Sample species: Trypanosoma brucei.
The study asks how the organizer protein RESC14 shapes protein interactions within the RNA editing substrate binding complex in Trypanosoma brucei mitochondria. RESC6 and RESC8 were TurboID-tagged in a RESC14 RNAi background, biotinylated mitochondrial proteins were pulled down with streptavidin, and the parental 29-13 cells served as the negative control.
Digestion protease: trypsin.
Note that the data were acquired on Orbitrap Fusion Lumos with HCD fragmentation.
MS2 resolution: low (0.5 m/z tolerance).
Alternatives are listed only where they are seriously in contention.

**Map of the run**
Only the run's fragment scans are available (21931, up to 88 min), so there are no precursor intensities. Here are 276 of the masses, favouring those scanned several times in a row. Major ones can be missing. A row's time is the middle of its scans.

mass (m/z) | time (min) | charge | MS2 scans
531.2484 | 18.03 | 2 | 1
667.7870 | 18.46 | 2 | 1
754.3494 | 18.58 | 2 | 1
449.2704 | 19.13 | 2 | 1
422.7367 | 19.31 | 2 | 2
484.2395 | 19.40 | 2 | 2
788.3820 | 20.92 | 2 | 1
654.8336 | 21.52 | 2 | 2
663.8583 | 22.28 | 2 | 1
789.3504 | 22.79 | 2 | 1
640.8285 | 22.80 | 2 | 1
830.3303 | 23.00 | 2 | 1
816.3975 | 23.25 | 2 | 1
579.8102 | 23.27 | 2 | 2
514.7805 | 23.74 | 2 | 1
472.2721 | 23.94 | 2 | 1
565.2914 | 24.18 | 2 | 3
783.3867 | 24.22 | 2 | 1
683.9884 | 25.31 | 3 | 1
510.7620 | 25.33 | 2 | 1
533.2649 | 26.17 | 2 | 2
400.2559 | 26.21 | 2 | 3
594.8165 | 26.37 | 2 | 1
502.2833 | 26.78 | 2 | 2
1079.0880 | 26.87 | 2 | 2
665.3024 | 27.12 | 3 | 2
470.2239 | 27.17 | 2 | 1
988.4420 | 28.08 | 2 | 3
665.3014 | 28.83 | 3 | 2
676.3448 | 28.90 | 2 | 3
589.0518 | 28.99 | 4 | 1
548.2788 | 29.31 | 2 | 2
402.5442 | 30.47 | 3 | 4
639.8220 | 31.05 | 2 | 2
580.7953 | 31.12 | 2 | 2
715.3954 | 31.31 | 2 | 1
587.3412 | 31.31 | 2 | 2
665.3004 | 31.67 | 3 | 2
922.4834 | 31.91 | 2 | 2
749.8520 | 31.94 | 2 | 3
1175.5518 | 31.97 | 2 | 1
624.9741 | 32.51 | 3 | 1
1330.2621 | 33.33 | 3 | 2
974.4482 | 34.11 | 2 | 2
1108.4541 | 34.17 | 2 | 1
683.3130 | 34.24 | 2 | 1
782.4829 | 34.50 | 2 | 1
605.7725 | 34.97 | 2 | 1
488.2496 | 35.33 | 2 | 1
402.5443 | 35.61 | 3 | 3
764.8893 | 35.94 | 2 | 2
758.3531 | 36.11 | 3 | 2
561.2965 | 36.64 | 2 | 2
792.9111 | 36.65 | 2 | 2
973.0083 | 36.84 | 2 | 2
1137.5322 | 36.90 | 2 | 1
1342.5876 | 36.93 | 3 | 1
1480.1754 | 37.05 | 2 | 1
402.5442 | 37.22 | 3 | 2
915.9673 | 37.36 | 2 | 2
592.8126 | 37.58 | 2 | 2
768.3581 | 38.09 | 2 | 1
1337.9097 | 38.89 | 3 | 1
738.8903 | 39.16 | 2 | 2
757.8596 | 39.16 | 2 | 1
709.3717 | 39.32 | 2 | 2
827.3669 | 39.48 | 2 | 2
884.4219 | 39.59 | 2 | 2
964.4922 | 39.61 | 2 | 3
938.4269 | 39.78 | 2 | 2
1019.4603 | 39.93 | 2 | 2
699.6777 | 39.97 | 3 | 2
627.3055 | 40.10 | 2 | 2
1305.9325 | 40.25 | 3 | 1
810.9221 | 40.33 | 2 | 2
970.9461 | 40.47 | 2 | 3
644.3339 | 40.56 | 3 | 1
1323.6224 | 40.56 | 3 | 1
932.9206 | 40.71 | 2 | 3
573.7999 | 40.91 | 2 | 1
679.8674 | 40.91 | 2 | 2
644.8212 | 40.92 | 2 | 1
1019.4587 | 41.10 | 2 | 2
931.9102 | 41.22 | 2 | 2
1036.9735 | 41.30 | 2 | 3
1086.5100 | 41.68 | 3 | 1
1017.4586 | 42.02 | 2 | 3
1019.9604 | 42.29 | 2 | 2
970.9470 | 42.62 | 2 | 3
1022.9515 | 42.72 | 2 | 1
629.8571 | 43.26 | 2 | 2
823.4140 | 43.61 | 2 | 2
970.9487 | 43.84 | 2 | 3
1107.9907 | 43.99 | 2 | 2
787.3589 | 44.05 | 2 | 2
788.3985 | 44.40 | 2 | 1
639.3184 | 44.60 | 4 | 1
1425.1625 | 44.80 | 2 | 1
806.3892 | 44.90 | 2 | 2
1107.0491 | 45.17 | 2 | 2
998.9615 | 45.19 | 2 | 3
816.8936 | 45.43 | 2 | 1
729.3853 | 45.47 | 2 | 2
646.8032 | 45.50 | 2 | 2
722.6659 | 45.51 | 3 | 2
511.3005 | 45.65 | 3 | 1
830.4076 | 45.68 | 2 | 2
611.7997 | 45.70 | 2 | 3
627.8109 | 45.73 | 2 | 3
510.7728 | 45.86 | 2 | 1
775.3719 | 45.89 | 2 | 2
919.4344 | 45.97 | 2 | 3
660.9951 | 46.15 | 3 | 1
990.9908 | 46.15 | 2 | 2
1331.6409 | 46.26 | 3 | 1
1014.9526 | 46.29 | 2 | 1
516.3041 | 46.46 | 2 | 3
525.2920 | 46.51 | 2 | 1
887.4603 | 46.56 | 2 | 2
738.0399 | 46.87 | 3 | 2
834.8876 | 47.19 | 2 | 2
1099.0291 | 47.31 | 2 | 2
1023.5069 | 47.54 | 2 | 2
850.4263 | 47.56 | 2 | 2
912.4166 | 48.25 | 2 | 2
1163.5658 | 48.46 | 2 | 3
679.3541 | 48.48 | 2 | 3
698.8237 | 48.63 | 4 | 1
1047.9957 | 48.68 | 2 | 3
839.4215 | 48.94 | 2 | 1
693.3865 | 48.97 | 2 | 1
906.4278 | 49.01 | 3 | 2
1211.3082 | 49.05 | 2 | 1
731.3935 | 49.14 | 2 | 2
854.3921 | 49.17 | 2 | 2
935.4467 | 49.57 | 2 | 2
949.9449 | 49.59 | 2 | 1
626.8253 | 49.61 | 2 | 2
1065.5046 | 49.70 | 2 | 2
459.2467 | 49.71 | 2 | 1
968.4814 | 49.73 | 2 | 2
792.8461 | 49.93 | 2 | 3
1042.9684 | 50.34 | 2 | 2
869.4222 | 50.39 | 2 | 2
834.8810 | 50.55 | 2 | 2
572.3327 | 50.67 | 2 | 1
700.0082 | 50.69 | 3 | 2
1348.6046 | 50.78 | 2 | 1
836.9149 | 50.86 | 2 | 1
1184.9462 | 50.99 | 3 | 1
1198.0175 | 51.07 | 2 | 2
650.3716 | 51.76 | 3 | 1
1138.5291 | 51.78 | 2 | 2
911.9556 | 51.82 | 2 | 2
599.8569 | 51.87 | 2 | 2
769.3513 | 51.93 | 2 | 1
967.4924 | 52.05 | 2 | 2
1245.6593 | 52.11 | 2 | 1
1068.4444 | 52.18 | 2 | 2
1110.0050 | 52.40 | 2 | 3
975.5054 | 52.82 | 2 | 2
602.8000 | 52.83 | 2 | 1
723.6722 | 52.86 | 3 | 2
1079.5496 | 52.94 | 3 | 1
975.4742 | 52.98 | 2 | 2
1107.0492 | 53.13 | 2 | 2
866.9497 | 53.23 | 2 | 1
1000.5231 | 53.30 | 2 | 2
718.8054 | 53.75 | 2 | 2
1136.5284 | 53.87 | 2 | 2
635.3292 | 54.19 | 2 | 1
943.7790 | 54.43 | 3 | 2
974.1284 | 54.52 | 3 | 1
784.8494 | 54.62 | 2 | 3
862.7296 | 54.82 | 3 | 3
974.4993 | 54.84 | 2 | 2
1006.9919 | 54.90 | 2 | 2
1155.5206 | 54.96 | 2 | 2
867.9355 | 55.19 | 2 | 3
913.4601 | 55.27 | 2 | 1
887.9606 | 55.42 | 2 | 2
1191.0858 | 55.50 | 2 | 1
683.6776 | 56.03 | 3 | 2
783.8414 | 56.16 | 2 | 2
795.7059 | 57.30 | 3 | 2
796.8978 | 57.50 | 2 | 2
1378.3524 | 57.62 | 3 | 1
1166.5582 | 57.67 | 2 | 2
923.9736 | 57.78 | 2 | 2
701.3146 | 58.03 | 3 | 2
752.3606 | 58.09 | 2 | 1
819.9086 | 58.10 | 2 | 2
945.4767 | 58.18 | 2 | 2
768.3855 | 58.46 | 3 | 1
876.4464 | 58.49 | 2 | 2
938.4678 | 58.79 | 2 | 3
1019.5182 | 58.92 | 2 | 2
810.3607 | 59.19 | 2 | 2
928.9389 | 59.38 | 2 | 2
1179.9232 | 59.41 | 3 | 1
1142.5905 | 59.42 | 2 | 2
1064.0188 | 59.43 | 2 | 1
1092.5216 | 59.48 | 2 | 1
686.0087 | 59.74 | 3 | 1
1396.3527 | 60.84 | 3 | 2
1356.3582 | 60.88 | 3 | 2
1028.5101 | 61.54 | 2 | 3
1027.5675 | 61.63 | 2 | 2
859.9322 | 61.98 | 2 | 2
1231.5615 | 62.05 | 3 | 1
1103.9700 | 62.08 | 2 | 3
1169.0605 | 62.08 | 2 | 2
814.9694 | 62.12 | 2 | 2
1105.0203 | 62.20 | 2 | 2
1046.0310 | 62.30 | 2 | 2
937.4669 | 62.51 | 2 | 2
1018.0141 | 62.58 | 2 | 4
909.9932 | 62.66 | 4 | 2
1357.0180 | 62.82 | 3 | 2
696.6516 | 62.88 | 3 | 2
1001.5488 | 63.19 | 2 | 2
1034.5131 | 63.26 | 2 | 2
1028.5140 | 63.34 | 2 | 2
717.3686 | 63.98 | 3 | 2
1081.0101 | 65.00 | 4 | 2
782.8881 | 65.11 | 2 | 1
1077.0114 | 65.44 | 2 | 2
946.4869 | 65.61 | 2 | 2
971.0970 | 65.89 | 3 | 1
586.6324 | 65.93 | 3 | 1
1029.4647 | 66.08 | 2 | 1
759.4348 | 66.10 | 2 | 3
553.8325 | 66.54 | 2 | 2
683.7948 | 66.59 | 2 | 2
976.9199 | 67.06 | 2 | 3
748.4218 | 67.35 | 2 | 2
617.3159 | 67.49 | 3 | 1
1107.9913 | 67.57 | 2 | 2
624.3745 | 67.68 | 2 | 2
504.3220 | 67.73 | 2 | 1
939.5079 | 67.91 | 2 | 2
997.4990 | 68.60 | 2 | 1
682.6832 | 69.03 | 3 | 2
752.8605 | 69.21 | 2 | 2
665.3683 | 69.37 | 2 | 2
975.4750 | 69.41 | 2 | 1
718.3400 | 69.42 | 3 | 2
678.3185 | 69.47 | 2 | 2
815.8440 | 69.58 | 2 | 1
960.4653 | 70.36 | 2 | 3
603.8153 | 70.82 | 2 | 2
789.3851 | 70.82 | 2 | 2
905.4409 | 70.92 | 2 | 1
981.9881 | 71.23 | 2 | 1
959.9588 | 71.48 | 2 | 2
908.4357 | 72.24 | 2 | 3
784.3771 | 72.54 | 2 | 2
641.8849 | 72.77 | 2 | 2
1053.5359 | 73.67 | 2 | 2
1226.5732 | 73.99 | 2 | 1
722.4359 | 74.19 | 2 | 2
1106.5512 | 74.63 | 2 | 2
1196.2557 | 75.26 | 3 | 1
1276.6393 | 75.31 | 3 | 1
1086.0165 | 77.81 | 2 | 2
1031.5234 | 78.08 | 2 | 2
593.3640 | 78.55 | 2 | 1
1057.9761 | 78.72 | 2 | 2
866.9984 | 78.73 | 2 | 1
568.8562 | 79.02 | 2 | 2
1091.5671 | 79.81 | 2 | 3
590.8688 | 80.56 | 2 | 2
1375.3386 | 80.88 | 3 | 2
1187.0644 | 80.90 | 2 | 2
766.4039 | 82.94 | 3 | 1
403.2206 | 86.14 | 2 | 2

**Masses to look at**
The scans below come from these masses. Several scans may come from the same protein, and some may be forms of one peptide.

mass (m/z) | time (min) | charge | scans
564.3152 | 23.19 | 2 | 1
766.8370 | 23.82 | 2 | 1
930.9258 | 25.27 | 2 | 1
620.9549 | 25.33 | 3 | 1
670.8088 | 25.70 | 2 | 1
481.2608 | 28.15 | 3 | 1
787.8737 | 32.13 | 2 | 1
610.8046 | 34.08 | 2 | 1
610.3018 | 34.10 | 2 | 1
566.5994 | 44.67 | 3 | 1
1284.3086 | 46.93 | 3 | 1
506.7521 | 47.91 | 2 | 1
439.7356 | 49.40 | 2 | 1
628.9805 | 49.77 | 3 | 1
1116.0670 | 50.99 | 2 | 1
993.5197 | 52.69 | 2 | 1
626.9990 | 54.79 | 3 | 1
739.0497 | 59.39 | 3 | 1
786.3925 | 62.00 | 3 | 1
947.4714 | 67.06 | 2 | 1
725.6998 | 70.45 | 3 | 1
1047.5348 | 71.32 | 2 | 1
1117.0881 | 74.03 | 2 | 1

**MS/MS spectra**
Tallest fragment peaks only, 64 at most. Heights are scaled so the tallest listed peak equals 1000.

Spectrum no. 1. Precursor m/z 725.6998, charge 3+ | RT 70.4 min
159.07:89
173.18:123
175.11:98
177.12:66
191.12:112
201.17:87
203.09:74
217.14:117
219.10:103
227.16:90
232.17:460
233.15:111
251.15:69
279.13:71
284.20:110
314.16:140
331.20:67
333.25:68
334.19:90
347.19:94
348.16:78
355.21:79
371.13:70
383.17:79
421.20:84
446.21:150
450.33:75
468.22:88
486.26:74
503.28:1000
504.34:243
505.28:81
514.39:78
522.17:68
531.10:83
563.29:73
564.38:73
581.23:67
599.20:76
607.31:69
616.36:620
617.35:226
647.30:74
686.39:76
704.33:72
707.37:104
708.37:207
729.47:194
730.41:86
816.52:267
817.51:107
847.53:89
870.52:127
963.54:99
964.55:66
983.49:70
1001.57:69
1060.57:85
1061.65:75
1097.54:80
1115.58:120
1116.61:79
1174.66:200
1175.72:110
Peak identities: y1 (175.11) | a2 (191.12) | b2-H2O (201.17) | b2 (219.10) | y2 (232.17) | b3 (334.19) | y3 (347.19) | b4 (421.20) | y4 (446.21) | y5-NH3 (486.26) | y5 (503.28) | y5 M+1 (504.34) | y10++ (531.10) | y6 (616.36) | y6 M+1 (617.35) | b6 (647.30) | b7-H2O (686.39) | b7 (704.33) | y7 (729.47) | y7 M+1 (730.41) | y8 (816.52) | y8 M+1 (817.51) | y9 (963.54) | y9 M+1 (964.55) | b10-H2O (983.49) | b10 (1001.57) | y10 (1060.57) | b12-H2O (1097.54) | b12 (1115.58) | b12 M+1 (1116.61) | y12 (1174.66) | y12 M+1 (1175.72)
Possible identities: {"AFDSPEGPSIGGPFSLIGVDGR": "almost certain, 99%"}
Protein: Electon transport protein SCO1/SCO2, putative (Tb09.160.1140, Q38FS2)

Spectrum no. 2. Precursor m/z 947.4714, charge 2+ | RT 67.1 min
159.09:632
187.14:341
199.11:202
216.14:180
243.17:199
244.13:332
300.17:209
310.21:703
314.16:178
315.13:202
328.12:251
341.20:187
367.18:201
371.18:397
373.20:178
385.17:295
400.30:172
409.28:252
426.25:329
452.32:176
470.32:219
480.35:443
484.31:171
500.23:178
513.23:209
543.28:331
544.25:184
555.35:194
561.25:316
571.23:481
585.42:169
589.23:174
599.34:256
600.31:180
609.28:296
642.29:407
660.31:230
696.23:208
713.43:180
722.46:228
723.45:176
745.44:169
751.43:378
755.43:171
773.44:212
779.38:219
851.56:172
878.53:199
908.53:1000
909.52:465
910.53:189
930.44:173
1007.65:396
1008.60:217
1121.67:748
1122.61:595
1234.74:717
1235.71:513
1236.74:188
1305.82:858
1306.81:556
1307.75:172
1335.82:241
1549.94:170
Peak identities: Imm-W (159.09) | b2-H2O (199.11) | y2 (310.21) | b3-H2O (328.12) | b4-H2O (385.17) | y3 (409.28) | y4 (480.35) | a5 or y10++ (561.25) | b5-H2O (571.23) | b5 (589.23) | y5 (609.28) | b6-H2O (642.29) | b6 (660.31) | y6 (722.46) | a7 (745.44) | b7-H2O (755.43) | b7 (773.44) | y7 (851.56) | y8 (908.53) | y8 M+1 (909.52) | y9 (1007.65) | y9 M+1 (1008.60) | y10 (1121.67) | y10 M+1 (1122.61) | y11 (1234.74) | y11 M+1 (1235.71) | y12 (1305.82) | y12 M+1 (1306.81)
Possible identities: {"ESEGWALNVGELEAVYK": "almost certain, 99%"}
Protein: Alanine aminotransferase, putative (TB927.1.3950, Q4GYI2)

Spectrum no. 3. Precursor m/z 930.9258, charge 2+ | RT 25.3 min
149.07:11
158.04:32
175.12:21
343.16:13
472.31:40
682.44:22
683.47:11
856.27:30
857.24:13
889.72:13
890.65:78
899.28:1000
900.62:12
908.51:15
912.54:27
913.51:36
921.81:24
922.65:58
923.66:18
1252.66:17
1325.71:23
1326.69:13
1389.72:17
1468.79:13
Peak identities: y1-NH3 (158.04) | y1 (175.12) | b4 (472.31) | b6 (682.44) | b6 M+1 (683.47) | b8-H2O (890.65) | b8 (908.51) | p-H2O++ (921.81) | b11 (1252.66) | y12 (1389.72) | b13 (1468.79)
Possible identities: {"RGEEPLPEQSESEM[Oxidation]AR": "highly likely, 90%"}
Protein: Uncharacterized protein (Tb08.29H22.400, Q57W10)

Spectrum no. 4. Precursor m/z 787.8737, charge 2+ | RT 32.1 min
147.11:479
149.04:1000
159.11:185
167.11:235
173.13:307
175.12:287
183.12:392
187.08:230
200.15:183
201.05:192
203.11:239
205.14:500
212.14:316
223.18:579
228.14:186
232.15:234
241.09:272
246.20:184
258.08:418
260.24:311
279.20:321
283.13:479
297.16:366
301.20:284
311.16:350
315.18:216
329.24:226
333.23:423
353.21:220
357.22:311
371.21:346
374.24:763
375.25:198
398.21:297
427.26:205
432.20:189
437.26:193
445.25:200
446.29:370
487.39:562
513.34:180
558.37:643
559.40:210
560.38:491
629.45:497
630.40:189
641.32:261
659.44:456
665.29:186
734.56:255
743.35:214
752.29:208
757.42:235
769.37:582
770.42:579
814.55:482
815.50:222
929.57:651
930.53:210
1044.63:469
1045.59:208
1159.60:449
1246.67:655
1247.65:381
Peak identities: y1 (147.11) | a2 (173.13) | b2-H2O (183.12) | b2 (201.05) | b3-NH3 (241.09) | b3 (258.08) | y2 (260.24) | a4 (301.20) | b4-H2O (311.16) | b4 (329.24) | y3 (374.24) | y3 M+1 (375.25) | b5-H2O (398.21) | y4 (487.39) | b6-H2O (513.34) | y5 (558.37) | y5 M+1 (559.40) | y6 (629.45) | y6 M+1 (630.40) | y13++ (659.44) | b8-H2O (743.35) | y7 (757.42) | y8 (814.55) | y8 M+1 (815.50) | y9 (929.57) | y9 M+1 (930.53) | y10 (1044.63) | y10 M+1 (1045.59) | y11 (1159.60) | y12 (1246.67) | y12 M+1 (1247.65)
Possible identities: {"EAGASDDN[Deamidated]GQAAINIK": "highly likely, 95%"}
Protein: Electon transport protein SCO1/SCO2, putative (Tb09.160.1140, Q38FS2)

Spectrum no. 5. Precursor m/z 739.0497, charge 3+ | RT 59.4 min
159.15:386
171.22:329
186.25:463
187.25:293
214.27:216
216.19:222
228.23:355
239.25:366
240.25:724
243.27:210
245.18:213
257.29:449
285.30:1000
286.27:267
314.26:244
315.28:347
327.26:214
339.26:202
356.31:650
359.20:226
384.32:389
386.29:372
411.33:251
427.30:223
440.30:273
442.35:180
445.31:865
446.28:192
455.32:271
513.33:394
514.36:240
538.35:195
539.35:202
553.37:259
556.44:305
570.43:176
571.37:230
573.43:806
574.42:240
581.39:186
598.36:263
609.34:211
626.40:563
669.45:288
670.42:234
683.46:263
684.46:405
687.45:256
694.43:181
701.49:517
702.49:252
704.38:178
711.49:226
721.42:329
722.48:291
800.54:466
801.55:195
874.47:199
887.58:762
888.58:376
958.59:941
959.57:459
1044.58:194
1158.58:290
Peak identities: b2 (171.22) | y2-H2O (243.27) | a3 (257.29) | b3 (285.30) | b4 (384.32) | y4-H2O (427.30) | y4 (445.31) | y4 M+1 (446.28) | b5 (455.32) | b6-H2O (538.35) | b6-NH3 (539.35) | b6 (556.44) | y5 (573.43) | y5 M+1 (574.42) | b7-H2O (669.45) | y6-H2O (683.46) | b7 (687.45) | y6 (701.49) | y6 M+1 (702.49) | y7 or b8 (800.54) | y8 (887.58) | y8 M+1 (888.58) | y9 (958.59) | y9 M+1 (959.57) | b10 (1044.58) | b11 (1158.58)
Possible identities: {"VANVATMLDENVASVQKPSEI": "almost certain, 99%"}
Protein: Electon transport protein SCO1/SCO2, putative (Tb09.160.1140, Q38FS2)

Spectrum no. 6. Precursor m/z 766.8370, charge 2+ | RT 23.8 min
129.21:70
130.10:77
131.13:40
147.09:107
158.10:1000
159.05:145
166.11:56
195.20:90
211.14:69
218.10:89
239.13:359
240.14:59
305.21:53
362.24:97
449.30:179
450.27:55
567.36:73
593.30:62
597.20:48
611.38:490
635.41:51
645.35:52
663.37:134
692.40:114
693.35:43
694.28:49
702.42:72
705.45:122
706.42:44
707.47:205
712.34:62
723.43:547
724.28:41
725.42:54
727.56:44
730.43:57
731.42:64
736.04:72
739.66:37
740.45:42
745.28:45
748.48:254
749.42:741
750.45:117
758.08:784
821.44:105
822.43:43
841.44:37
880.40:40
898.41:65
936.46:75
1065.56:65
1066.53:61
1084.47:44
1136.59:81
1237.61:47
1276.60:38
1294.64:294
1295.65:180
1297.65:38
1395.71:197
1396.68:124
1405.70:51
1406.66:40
Peak identities: y1-H2O (129.21) | y1-NH3 (130.10) | y1 (147.09) | a2 (211.14) | y2 (218.10) | b2 (239.13) | y3 (305.21) | y4 (362.24) | y5 (449.30) | b6 (597.20) | y6 (635.41) | y7 (692.40) | y7 M+1 (693.35) | b7-H2O (694.28) | b7 (712.34) | p-H2O++ (758.08) | y8 (821.44) | y8 M+1 (822.43) | b8 (841.44) | b9-H2O (880.40) | b9 (898.41) | y9 (936.46) | y10 (1065.56) | b10 (1084.47) | y11 (1136.59) | y12 (1237.61) | y13-H2O (1276.60) | y13 (1294.64) | y13 M+1 (1295.65) | b13-H2O (1297.65) | y14 (1395.71) | y14 M+1 (1396.68)
Possible identities: {"HTGTAEDEGWSGSAK": "almost certain, 99%"}
Protein: Uncharacterized protein (Tb10.70.6640, Q38C99)

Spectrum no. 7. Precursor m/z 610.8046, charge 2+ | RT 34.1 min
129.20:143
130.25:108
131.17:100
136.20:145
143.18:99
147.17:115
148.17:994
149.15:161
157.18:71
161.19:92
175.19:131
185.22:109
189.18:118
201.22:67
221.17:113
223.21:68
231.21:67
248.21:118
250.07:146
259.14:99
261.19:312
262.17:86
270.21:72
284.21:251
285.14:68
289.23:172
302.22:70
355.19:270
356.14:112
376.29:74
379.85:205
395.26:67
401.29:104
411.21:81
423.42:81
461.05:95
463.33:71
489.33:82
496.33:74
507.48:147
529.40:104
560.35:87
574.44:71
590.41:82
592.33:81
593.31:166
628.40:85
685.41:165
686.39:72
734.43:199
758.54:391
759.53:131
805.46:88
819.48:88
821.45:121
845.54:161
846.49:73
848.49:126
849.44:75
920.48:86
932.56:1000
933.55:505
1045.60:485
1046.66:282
Peak identities: Imm-Y (136.20) | y1-H2O (157.18) | y1 (175.19) | a2 (231.21) | b2 (259.14) | y3 (401.29) | y4 (529.40) | b5-H2O (574.44) | b5 (592.33) | y5 (628.40) | y6 (685.41) | y6 M+1 (686.39) | b7 (819.48) | y7 (848.49) | y7 M+1 (849.44) | b9 (1045.60) | b9 M+1 (1046.66)
Possible identities: {"EELYGVQPER at M+1": "highly likely, 90%"}
Protein: Uncharacterized protein (Tb10.70.6640, Q38C99)

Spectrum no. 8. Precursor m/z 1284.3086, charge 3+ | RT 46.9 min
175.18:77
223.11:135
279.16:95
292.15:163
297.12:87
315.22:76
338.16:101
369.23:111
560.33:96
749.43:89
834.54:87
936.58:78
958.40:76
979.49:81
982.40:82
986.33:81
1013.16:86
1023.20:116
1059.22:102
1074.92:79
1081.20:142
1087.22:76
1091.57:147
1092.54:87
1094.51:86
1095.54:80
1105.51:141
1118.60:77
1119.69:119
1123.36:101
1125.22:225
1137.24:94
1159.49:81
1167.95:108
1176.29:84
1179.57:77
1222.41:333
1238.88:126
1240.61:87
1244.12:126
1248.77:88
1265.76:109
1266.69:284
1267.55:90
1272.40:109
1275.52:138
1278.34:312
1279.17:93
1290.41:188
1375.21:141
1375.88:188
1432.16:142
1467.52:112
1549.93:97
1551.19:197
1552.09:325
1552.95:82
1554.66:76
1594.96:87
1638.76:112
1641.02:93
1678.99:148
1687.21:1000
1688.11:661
Peak identities: y1 (175.18) | b7 (749.43) | y18++ (979.49) | y19++ (1023.20) | y20++ (1091.57) | y10 (1118.60) | y34+++ (1125.22) | b25++ (1179.57) | y36+++ (1222.41) | b26-H2O++ (1244.12) | p-H2O+++ (1278.34) | y25++ (1290.41) | y27++ (1375.21) | y28++ (1432.16) | y29++ (1467.52) | y14 (1549.93) | y31++ (1551.19) | y32++ (1594.96) | y33++ (1638.76) | y34++ (1687.21)
Possible identities: {"ADYKPSSPAALGLGGIAVHSSPSHGFVQNAAESQQQSR at M+1": "more likely than not, 70%"}
Protein: RNA editing complex protein MP61 (Tb09.160.4130, Q38EZ2), if the peptide is right

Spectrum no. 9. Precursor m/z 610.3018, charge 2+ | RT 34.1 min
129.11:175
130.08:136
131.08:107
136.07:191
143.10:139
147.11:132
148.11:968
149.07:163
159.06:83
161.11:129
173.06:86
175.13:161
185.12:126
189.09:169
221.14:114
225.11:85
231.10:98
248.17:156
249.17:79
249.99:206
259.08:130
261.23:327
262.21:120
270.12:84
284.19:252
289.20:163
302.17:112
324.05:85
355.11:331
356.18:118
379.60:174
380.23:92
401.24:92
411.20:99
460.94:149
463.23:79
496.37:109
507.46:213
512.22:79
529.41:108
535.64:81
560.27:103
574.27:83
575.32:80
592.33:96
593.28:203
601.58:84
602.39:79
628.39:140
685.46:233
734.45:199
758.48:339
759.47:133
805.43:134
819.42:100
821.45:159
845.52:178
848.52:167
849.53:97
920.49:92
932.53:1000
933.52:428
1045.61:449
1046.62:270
Peak identities: Imm-Y (136.07) | y1 (175.13) | a2 (231.10) | b2 (259.08) | y3 (401.24) | a4 (507.46) | y4-NH3 (512.22) | y4 (529.41) | b5-H2O (574.27) | b5 (592.33) | p-H2O++ (601.58) | y5 (628.39) | y6 (685.46) | b7 (819.42) | y7 (848.52) | y7 M+1 (849.53) | b9 (1045.61) | b9 M+1 (1046.62)
Possible identities: {"EELYGVQPER": "almost certain, 99%"}
Protein: Uncharacterized protein (Tb10.70.6640, Q38C99)

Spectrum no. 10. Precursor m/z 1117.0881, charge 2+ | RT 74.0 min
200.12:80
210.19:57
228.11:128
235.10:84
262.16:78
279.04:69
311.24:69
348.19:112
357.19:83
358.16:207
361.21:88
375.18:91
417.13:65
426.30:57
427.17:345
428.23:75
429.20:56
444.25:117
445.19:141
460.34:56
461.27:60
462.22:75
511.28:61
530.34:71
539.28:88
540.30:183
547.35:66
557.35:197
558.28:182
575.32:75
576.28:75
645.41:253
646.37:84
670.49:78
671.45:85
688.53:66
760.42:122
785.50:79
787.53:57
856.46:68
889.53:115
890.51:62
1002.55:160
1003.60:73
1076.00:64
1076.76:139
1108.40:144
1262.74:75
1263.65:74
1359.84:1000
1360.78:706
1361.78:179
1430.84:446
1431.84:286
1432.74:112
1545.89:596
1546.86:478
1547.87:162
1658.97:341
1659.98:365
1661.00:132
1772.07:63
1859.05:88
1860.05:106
Peak identities: a2 (200.12) | b2-H2O (210.19) | b2 (228.11) | y2 (262.16) | b3-H2O (357.19) | b3-NH3 (358.16) | y3 (361.21) | b3 (375.18) | b4-H2O (444.25) | b4-NH3 (445.19) | y4 (460.34) | b4 (462.22) | a5 (547.35) | b5-H2O (557.35) | b5 (575.32) | y6 (645.41) | y6 M+1 (646.37) | b6-H2O (670.49) | b6-NH3 (671.45) | b6 (688.53) | y7 (760.42) | b7-H2O (785.50) | b8-H2O (856.46) | y8 (889.53) | y8 M+1 (890.51) | y9 (1002.55) | p-H2O++ (1108.40) | y11 (1262.74) | y11 M+1 (1263.65) | y12 (1359.84) | y12 M+1 (1360.78) | y13 (1430.84) | y13 M+1 (1431.84) | y14 (1545.89) | y14 M+1 (1546.86) | y15 (1658.97) | y15 M+1 (1659.98) | y16 (1772.07) | y17 (1859.05) | y17 M+1 (1860.05)
Possible identities: {"QVM[Oxidation]SLIDAPFLLEDNAVVSR": "almost certain, 99%"}
Protein: Alanine aminotransferase, putative (TB927.1.3950, Q4GYI2)

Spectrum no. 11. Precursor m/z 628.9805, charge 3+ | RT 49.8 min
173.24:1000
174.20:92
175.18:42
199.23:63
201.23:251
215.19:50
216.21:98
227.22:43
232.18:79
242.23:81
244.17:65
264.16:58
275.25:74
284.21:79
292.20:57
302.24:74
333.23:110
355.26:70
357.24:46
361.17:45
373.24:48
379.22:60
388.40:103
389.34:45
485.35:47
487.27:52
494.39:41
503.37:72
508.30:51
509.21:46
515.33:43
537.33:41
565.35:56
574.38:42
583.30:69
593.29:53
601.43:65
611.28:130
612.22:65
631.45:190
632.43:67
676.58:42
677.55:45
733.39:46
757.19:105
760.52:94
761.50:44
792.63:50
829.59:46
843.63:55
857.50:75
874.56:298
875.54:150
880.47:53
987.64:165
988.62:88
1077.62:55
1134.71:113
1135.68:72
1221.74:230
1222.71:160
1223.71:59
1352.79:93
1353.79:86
Peak identities: a2 (173.24) | b2 (201.23) | y2 (275.25) | b3-H2O (284.21) | b3 (302.24) | b4-H2O (355.26) | b4 (373.24) | y3 (388.40) | y9++ (494.39) | y4 (503.37) | b5-H2O (515.33) | y5 (574.38) | y11++ (611.28) | y6 (631.45) | y6 M+1 (632.43) | b7-H2O (733.39) | y13++ (757.19) | y7 (760.52) | y7 M+1 (761.50) | y14++ (792.63) | y8-NH3 (857.50) | y8 (874.56) | y8 M+1 (875.54) | b8-H2O (880.47) | y9 (987.64) | y9 M+1 (988.62) | y10 (1134.71) | y10 M+1 (1135.68) | y11 (1221.74) | y11 M+1 (1222.71) | y12 (1352.79) | y12 M+1 (1353.79)
Possible identities: {"SLTAC[Carbamidomethyl]MSFINEGADLKK": "almost certain, 99%"}
Protein: Uncharacterized protein (Tb08.29H22.400, Q57W10)

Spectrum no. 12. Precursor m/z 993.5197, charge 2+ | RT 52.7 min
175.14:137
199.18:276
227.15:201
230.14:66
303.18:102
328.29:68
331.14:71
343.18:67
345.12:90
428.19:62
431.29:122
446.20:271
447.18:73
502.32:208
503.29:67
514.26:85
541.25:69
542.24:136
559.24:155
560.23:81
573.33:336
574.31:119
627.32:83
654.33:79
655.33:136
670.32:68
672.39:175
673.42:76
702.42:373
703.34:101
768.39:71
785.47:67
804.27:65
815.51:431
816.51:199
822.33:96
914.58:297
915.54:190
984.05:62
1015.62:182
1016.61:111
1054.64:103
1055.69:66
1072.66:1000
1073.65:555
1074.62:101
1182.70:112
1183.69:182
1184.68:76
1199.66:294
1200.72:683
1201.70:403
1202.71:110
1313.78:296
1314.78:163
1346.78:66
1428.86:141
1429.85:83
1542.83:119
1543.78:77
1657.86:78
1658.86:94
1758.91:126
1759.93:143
Peak identities: none made
Possible identities: none found

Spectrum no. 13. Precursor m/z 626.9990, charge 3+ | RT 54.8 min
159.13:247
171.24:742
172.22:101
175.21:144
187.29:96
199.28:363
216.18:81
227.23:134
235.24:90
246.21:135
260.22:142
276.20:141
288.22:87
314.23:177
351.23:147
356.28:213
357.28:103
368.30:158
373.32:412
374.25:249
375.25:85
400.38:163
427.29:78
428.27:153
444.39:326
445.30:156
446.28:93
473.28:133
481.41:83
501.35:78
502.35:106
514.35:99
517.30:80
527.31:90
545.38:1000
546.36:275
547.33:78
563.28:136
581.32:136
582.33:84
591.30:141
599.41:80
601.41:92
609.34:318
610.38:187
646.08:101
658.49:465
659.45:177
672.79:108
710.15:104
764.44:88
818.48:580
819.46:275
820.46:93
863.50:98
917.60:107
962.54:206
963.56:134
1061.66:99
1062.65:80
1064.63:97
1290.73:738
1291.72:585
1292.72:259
Peak identities: a2 (171.24) | y1 (175.21) | y3++ (187.29) | b2 (199.28) | y2 (276.20) | b3 (314.23) | y3-NH3 (356.28) | y3 (373.32) | y4-NH3 (427.29) | y4 (444.39) | y5 (545.38) | y5 M+1 (546.36) | y11++ (646.08) | y6 (658.49) | y6 M+1 (659.45) | y12++ (710.15) | y7 (818.48) | y7 M+1 (819.46) | y8 (917.60) | b8 (962.54) | b8 M+1 (963.56) | b9 (1061.66) | b9 M+1 (1062.65) | y9 (1064.63) | y11 (1290.73) | y11 M+1 (1291.72)
Possible identities: {"VVDFKPEFVC[Carbamidomethyl]LTAPTR": "almost certain, 99%"}
Protein: Hypoxanthine-guanine phosphoribosyltransferase, putative (Tb10.70.6660, Q38CA1)

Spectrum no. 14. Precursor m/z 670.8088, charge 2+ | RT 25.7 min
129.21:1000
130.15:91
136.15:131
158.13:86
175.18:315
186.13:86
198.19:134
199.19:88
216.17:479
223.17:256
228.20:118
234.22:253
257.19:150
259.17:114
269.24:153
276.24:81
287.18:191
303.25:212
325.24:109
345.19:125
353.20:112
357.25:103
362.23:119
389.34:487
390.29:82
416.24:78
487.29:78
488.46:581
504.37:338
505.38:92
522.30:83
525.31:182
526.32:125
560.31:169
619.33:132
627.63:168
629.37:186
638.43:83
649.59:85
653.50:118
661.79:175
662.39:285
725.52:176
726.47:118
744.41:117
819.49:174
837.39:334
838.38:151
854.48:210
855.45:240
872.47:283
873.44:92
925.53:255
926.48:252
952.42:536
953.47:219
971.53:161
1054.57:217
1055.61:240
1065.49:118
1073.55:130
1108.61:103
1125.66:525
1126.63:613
Peak identities: Imm-Y (136.15) | y1-NH3 (158.13) | y1 (175.18) | a2 (223.17) | y2-NH3 (259.17) | y2 (276.24) | y3 (389.34) | y3 M+1 (390.29) | y4-NH3 (487.29) | y8++ (488.46) | y4 (504.37) | y4 M+1 (505.38) | b4 (522.30) | y5 (619.33) | y10++ (627.63) | p-H2O++ (661.79) | y7 (819.49) | b7 (837.39) | b7 M+1 (838.38) | b8 (952.42) | b8 M+1 (953.47) | b9 (1065.49) | y9-NH3 (1073.55)
Possible identities: {"SYDRAEDDLTR": "almost certain, 99%"}
Protein: Uncharacterized protein (Tb08.29H22.400, Q57W10)

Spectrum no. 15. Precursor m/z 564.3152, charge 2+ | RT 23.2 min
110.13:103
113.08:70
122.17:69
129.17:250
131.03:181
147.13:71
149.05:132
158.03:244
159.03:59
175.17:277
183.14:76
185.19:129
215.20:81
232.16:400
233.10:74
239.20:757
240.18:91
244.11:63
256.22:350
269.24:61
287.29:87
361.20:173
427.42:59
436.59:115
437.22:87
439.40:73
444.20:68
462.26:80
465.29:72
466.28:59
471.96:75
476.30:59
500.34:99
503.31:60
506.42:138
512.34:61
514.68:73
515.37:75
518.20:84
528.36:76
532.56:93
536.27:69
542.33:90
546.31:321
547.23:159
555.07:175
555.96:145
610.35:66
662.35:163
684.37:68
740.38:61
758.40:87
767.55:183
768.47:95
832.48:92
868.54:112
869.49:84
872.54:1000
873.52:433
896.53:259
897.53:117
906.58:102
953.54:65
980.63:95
Peak identities: y1 (175.17) | y2-NH3 (215.20) | y2 (232.16) | b2-NH3 (239.20) | b2 (256.22) | y3 (361.20) | a6 (610.35) | y6 (662.35) | y7-NH3 (758.40) | b7 (767.55) | b7 M+1 (768.47) | a8 (868.54) | y8 (872.54) | y8 M+1 (873.52) | b8 (896.53) | b8 M+1 (897.53) | b9 (953.54)
Possible identities: {"VRPITAEEGR": "almost certain, 99%"}
Protein: Mitochondrial RNA binding complex 1 subunit domain-containing protein (Tb07.29K4.480, Q57VS6)

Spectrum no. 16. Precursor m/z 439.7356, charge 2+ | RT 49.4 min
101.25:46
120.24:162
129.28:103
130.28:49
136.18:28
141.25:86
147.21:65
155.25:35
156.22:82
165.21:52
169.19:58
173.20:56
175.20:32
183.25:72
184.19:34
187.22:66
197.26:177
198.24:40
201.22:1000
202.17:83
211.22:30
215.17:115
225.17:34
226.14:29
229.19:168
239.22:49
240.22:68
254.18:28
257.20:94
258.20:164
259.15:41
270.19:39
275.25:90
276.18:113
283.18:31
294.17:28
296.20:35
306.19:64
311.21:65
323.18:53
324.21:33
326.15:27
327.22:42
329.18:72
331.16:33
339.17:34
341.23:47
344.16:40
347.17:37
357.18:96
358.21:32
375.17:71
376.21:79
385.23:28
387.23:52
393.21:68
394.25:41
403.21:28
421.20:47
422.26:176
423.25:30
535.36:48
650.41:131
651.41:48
Peak identities: Imm-F (120.24) | y1 (147.21) | a2 (201.22) | b2-H2O (211.22) | b2 (229.19) | y2-H2O (257.20) | y2-NH3 (258.20) | y2 (275.25) | b3-H2O (326.15) | b3 (344.16) | y3 (422.26) | y3 M+1 (423.25) | y4 (535.36) | y5 (650.41) | y5 M+1 (651.41)
Possible identities: {"DIDLFQK": "highly likely, 95%"}
Protein: Uncharacterized protein (Tb08.29H22.400, Q57W10)

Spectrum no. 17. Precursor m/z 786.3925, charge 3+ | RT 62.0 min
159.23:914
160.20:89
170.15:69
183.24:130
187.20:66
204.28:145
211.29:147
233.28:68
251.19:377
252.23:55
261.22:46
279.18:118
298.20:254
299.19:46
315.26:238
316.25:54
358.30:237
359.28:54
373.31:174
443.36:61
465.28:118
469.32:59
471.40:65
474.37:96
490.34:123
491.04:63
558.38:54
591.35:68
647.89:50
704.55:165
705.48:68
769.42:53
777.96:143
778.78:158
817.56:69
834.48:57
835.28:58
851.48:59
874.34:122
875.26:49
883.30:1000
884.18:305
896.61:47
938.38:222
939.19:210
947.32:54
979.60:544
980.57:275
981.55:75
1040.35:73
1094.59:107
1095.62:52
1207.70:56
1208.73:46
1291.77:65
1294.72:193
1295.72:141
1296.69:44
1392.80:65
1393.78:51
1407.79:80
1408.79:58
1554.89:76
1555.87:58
Peak identities: Imm-W (159.23) | y3++ (187.20) | a2 (251.19) | b2-H2O (261.22) | b2 (279.18) | y3 (373.31) | b3 (465.28) | y4 (474.37) | y8++ (490.34) | y11++ (647.89) | y12++ (704.55) | y13++ (777.96) | y14++ (834.48) | y15++ (883.30) | y16++ (947.32) | y8 (979.60) | y8 M+1 (980.57) | y17++ (1040.35) | y9 (1094.59) | y9 M+1 (1095.62) | y10 (1207.70) | y10 M+1 (1208.73) | y11 (1294.72) | y11 M+1 (1295.72) | y12 (1407.79) | y12 M+1 (1408.79) | y13 (1554.89) | y13 M+1 (1555.87)
Possible identities: {"DYWQPIFISLDPHRDTPEK": "almost certain, 99%"}
Protein: Electon transport protein SCO1/SCO2, putative (Tb09.160.1140, Q38FS2)

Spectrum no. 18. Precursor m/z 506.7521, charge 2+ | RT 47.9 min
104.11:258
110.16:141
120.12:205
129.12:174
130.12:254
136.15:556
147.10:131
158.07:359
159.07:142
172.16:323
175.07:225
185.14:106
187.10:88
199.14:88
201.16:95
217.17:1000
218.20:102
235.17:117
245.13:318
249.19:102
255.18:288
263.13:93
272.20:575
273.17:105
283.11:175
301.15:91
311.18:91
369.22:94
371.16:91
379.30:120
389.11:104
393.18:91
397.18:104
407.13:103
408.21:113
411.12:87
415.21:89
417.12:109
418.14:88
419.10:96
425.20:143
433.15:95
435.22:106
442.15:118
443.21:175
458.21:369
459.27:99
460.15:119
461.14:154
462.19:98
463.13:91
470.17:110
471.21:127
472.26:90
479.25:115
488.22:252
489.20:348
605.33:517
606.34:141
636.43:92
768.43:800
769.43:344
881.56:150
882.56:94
Peak identities: Imm-F (120.12) | Imm-Y (136.15) | y1-NH3 (158.07) | y1 (175.07) | a2 (217.17) | b2 (245.13) | y2-NH3 (255.18) | y2 (272.20) | b3 (408.21) | y4 (458.21) | y4 M+1 (459.27) | y5 (605.33) | y5 M+1 (606.34) | y6 (768.43) | y6 M+1 (769.43) | y7 (881.56) | y7 M+1 (882.56)
Possible identities: {"MLYFGEPR": "highly likely, 95%"}
Protein: RNA editing complex protein MP61 (Tb09.160.4130, Q38EZ2)

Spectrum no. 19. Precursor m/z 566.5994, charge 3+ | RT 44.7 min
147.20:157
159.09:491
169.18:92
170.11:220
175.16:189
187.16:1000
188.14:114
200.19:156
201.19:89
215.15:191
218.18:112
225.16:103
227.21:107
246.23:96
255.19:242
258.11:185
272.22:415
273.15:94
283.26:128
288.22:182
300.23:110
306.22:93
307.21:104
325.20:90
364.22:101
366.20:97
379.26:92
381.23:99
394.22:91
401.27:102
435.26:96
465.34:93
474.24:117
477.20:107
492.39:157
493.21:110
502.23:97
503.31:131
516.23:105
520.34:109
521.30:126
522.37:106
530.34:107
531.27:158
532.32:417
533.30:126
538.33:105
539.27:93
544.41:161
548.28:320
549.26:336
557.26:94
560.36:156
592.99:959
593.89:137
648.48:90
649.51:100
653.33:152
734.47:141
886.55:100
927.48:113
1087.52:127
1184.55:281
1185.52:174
Peak identities: y1 (147.20) | Imm-W (159.09) | y4++ (218.18) | a2 (272.22) | b2 (300.23) | y2 (307.21) | y3 (364.22) | b3 (401.27) | y4 (435.26) | y5 (532.32) | y5 M+1 (533.30) | y9++ (544.41) | y10++ (592.99) | y11++ (649.51) | y8 (927.48) | y9 (1087.52) | y10 (1184.55) | y10 M+1 (1185.52)
Possible identities: {"WLTLPC[Carbamidomethyl]EEHPAGC[Carbamidomethyl]K": "almost certain, 99%"}
Protein: RNA editing complex protein MP61 (Tb09.160.4130, Q38EZ2)

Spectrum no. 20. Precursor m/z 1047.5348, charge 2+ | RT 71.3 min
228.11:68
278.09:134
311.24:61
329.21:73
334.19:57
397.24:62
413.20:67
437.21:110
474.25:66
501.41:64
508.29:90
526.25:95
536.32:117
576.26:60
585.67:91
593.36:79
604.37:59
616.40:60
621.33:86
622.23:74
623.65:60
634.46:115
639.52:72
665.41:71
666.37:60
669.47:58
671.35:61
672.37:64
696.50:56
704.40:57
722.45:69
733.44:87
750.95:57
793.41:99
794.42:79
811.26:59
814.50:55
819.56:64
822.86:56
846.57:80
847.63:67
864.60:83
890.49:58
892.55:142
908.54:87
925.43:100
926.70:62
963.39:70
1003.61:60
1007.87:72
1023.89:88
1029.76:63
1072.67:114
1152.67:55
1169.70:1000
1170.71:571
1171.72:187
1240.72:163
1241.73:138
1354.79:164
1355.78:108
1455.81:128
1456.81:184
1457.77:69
Peak identities: b3 or y2 (278.09) | a4 (397.24) | b5-H2O (508.29) | b5 (526.25) | y10++ (585.67) | y5-H2O (616.40) | b6-H2O (621.33) | y5 (634.46) | b6 (639.52) | b7-H2O (722.45) | y6 (733.44) | y7 (846.57) | b9-NH3 (908.54) | b9 (925.43) | y9 (1072.67) | y10-NH3 (1152.67) | y10 (1169.70) | y10 M+1 (1170.71) | y11 (1240.72) | y11 M+1 (1241.73) | y12 (1354.79) | y12 M+1 (1355.78) | y13 (1455.81)
Possible identities: {"GGYFTLTNAPPELVEQVMK": "almost certain, 99%"}
Protein: Alanine aminotransferase, putative (TB927.1.3950, Q4GYI2)

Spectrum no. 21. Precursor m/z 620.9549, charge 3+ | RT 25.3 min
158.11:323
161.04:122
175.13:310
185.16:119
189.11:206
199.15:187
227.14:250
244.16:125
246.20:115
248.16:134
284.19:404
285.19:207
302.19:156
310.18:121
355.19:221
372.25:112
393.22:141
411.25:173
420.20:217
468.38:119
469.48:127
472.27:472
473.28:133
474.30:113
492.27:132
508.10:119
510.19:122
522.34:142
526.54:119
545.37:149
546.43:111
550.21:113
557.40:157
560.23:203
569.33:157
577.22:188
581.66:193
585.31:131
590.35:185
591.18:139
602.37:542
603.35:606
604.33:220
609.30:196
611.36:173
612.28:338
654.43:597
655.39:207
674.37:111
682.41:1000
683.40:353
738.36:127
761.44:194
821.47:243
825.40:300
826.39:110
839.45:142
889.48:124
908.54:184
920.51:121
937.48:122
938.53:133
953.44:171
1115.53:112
Same neutral mass as scan 3, in a different charge state and at about the same time. Shared peaks include that scan's b4, b6, b8 and y1.
Peak identities: y1-NH3 (158.11) | y1 (175.13) | y2 (246.20) | y3 (393.22) | b4 (472.27) | b4 M+1 (473.28) | y4 (522.34) | b5 (569.33) | y10++ (590.35) | y5 (609.30) | a6 (654.43) | b6 (682.41) | b6 M+1 (683.40) | y6 (738.36) | b7-H2O (761.44) | y7 (825.40) | y7 M+1 (826.39) | b8 (908.54) | y8 (953.44)
Possible identities: {"RGEEPLPEQSESEM[Oxidation]AR": "almost certain, 99%"}
Protein: Uncharacterized protein (Tb08.29H22.400, Q57W10)

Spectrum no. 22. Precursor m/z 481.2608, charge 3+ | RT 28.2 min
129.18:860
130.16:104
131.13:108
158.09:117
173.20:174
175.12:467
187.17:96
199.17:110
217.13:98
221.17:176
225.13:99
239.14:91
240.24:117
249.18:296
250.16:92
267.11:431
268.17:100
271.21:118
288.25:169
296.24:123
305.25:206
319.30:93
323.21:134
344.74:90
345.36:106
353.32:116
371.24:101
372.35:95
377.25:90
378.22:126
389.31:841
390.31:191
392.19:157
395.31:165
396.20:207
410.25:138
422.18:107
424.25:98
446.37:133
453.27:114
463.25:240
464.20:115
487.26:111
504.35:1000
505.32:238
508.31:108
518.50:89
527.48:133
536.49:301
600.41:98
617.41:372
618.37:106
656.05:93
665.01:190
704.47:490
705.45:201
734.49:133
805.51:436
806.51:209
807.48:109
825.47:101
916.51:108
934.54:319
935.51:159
Peak identities: y1-NH3 (158.09) | y1 (175.12) | y2-NH3 (271.21) | y2 (288.25) | b5++ (319.30) | b3 (371.24) | y3 (389.31) | y3 M+1 (390.31) | y4-NH3 (487.26) | y4 (504.35) | y4 M+1 (505.32) | b4 (508.31) | b9-H2O++ (518.50) | b9++ or y9-H2O++ (527.48) | y9++ (536.49) | y5-NH3 (600.41) | y5 (617.41) | y5 M+1 (618.37) | y11++ (665.01) | y6 (704.47) | y6 M+1 (705.45) | y7 (805.51) | y7 M+1 (806.51) | b7 (825.47) | y8 (934.54) | y8 M+1 (935.51)
Possible identities: {"LKEHETSLDTLR": "almost certain, 99%"}
Protein: Kinesin, putative (Tb08.4A8.660, Q57UV7)

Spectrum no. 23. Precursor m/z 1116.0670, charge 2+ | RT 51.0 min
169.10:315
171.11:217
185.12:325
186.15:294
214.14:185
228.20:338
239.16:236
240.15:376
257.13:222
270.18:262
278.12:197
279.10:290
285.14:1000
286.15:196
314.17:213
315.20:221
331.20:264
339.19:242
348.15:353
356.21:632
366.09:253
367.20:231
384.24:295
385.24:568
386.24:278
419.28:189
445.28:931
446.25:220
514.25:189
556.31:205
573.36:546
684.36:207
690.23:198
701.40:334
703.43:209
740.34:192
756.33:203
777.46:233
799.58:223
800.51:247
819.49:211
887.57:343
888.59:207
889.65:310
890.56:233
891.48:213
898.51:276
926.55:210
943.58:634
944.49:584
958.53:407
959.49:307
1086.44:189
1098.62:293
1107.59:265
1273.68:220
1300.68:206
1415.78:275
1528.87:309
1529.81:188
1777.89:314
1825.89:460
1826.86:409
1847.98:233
Compared with scan 5, the neutral mass is about 15.99 Da heavier. Shared peaks include that scan's b3, b4, b6, y4, y5, y6, y8 and y9. Shifted by that mass: scan 5's b7 to 703.43.
Peak identities: b2 (171.11) | a3 (257.13) | b3 (285.14) | y3-NH3 (331.20) | y3 (348.15) | a4 (356.21) | b4-H2O (366.09) | b4 (384.24) | y4 (445.28) | y4 M+1 (446.25) | b6 (556.31) | y5 (573.36) | y6-NH3 (684.36) | y6 (701.40) | b7 (703.43) | y7 (800.51) | y8 (887.57) | y8 M+1 (888.59) | y9 (958.53) | y9 M+1 (959.49) | b12 (1273.68) | y12 (1300.68) | y13 (1415.78) | y14 (1528.87) | y14 M+1 (1529.81) | y17 (1847.98)
Possible identities: {"VANVATM[Oxidation]LDENVASVQKPSEI": "almost certain, 99%"}
Protein: Electon transport protein SCO1/SCO2, putative (Tb09.160.1140, Q38FS2)

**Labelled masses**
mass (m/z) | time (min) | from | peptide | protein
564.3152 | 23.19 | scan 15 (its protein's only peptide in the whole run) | VRPITAEEGR | Tb07.29K4.480 (rests on one peptide)
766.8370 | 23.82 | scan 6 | HTGTAEDEGWSGSAK | Uncharacterized protein (Q38C99)
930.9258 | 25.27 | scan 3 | RGEEPLPEQSESEM[Oxidation]AR | Tb08.29H22.400
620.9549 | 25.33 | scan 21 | RGEEPLPEQSESEM[Oxidation]AR | Tb08.29H22.400
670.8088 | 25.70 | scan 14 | SYDRAEDDLTR | Tb08.29H22.400
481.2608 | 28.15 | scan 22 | LKEHETSLDTLR | Tb08.4A8.660
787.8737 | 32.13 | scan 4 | EAGASDDN[Deamidated]GQAAINIK | Electon transport protein SCO1/SCO2, putative (Q38FS2)
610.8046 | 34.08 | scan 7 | EELYGVQPER at M+1 | Uncharacterized protein (Q38C99)
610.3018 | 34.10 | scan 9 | EELYGVQPER | Uncharacterized protein (Q38C99)
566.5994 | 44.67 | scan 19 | WLTLPC[Carbamidomethyl]EEHPAGC[Carbamidomethyl]K | RNA editing complex protein MP61 (Q38EZ2)
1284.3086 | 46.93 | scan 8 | ADYKPSSPAALGLGGIAVHSSPSHGFVQNAAESQQQSR at M+1 (uncertain) | RNA editing complex protein MP61 (Q38EZ2), if the peptide is right
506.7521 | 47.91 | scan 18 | MLYFGEPR | RNA editing complex protein MP61 (Q38EZ2)
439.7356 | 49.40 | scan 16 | DIDLFQK | Tb08.29H22.400
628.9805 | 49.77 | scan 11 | SLTAC[Carbamidomethyl]MSFINEGADLKK | Tb08.29H22.400
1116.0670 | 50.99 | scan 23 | VANVATM[Oxidation]LDENVASVQKPSEI | Electon transport protein SCO1/SCO2, putative (Q38FS2)
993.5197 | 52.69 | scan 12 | no label | -
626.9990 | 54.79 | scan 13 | VVDFKPEFVC[Carbamidomethyl]LTAPTR | Hypoxanthine-guanine phosphoribosyltransferase, putative (Q38CA1)
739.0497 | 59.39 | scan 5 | VANVATMLDENVASVQKPSEI | Electon transport protein SCO1/SCO2, putative (Q38FS2)
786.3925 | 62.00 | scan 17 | DYWQPIFISLDPHRDTPEK | Electon transport protein SCO1/SCO2, putative (Q38FS2)
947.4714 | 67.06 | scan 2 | ESEGWALNVGELEAVYK | Alanine aminotransferase, putative (Q4GYI2)
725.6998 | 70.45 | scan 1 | AFDSPEGPSIGGPFSLIGVDGR | Electon transport protein SCO1/SCO2, putative (Q38FS2)
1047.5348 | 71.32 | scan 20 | GGYFTLTNAPPELVEQVMK | Alanine aminotransferase, putative (Q4GYI2)
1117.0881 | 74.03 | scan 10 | QVM[Oxidation]SLIDAPFLLEDNAVVSR | Alanine aminotransferase, putative (Q4GYI2)

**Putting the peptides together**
- Scans 1, 4, 5, 17 and 23: 4 peptides of Electon transport protein SCO1/SCO2, putative (Tb09.160.1140, Q38FS2). These scans cover residues 105-126, 172-190 and 287-323 of its 323 residues.
- Scans 2, 10 and 20: 3 peptides of Alanine aminotransferase, putative (TB927.1.3950, Q4GYI2). These scans cover residues 147-166, 275-291 and 391-409 of its 569 residues.
- Scans 3, 11, 14, 16 and 21: 4 peptides of Uncharacterized protein (Tb08.29H22.400, Q57W10). These scans cover residues 51-66, 243-249, 301-317 and 340-350 of its 410 residues.
- Scans 6, 7 and 9: 2 peptides of Uncharacterized protein (Tb10.70.6640, Q38C99). These scans cover residues 41-55 and 181-190 of its 244 residues.
- Scans 18 and 19: 2 peptides of RNA editing complex protein MP61 (Tb09.160.4130, Q38EZ2). These scans cover residues 141-148 and 296-309 of its 411 residues. Scan 8 may belong here too.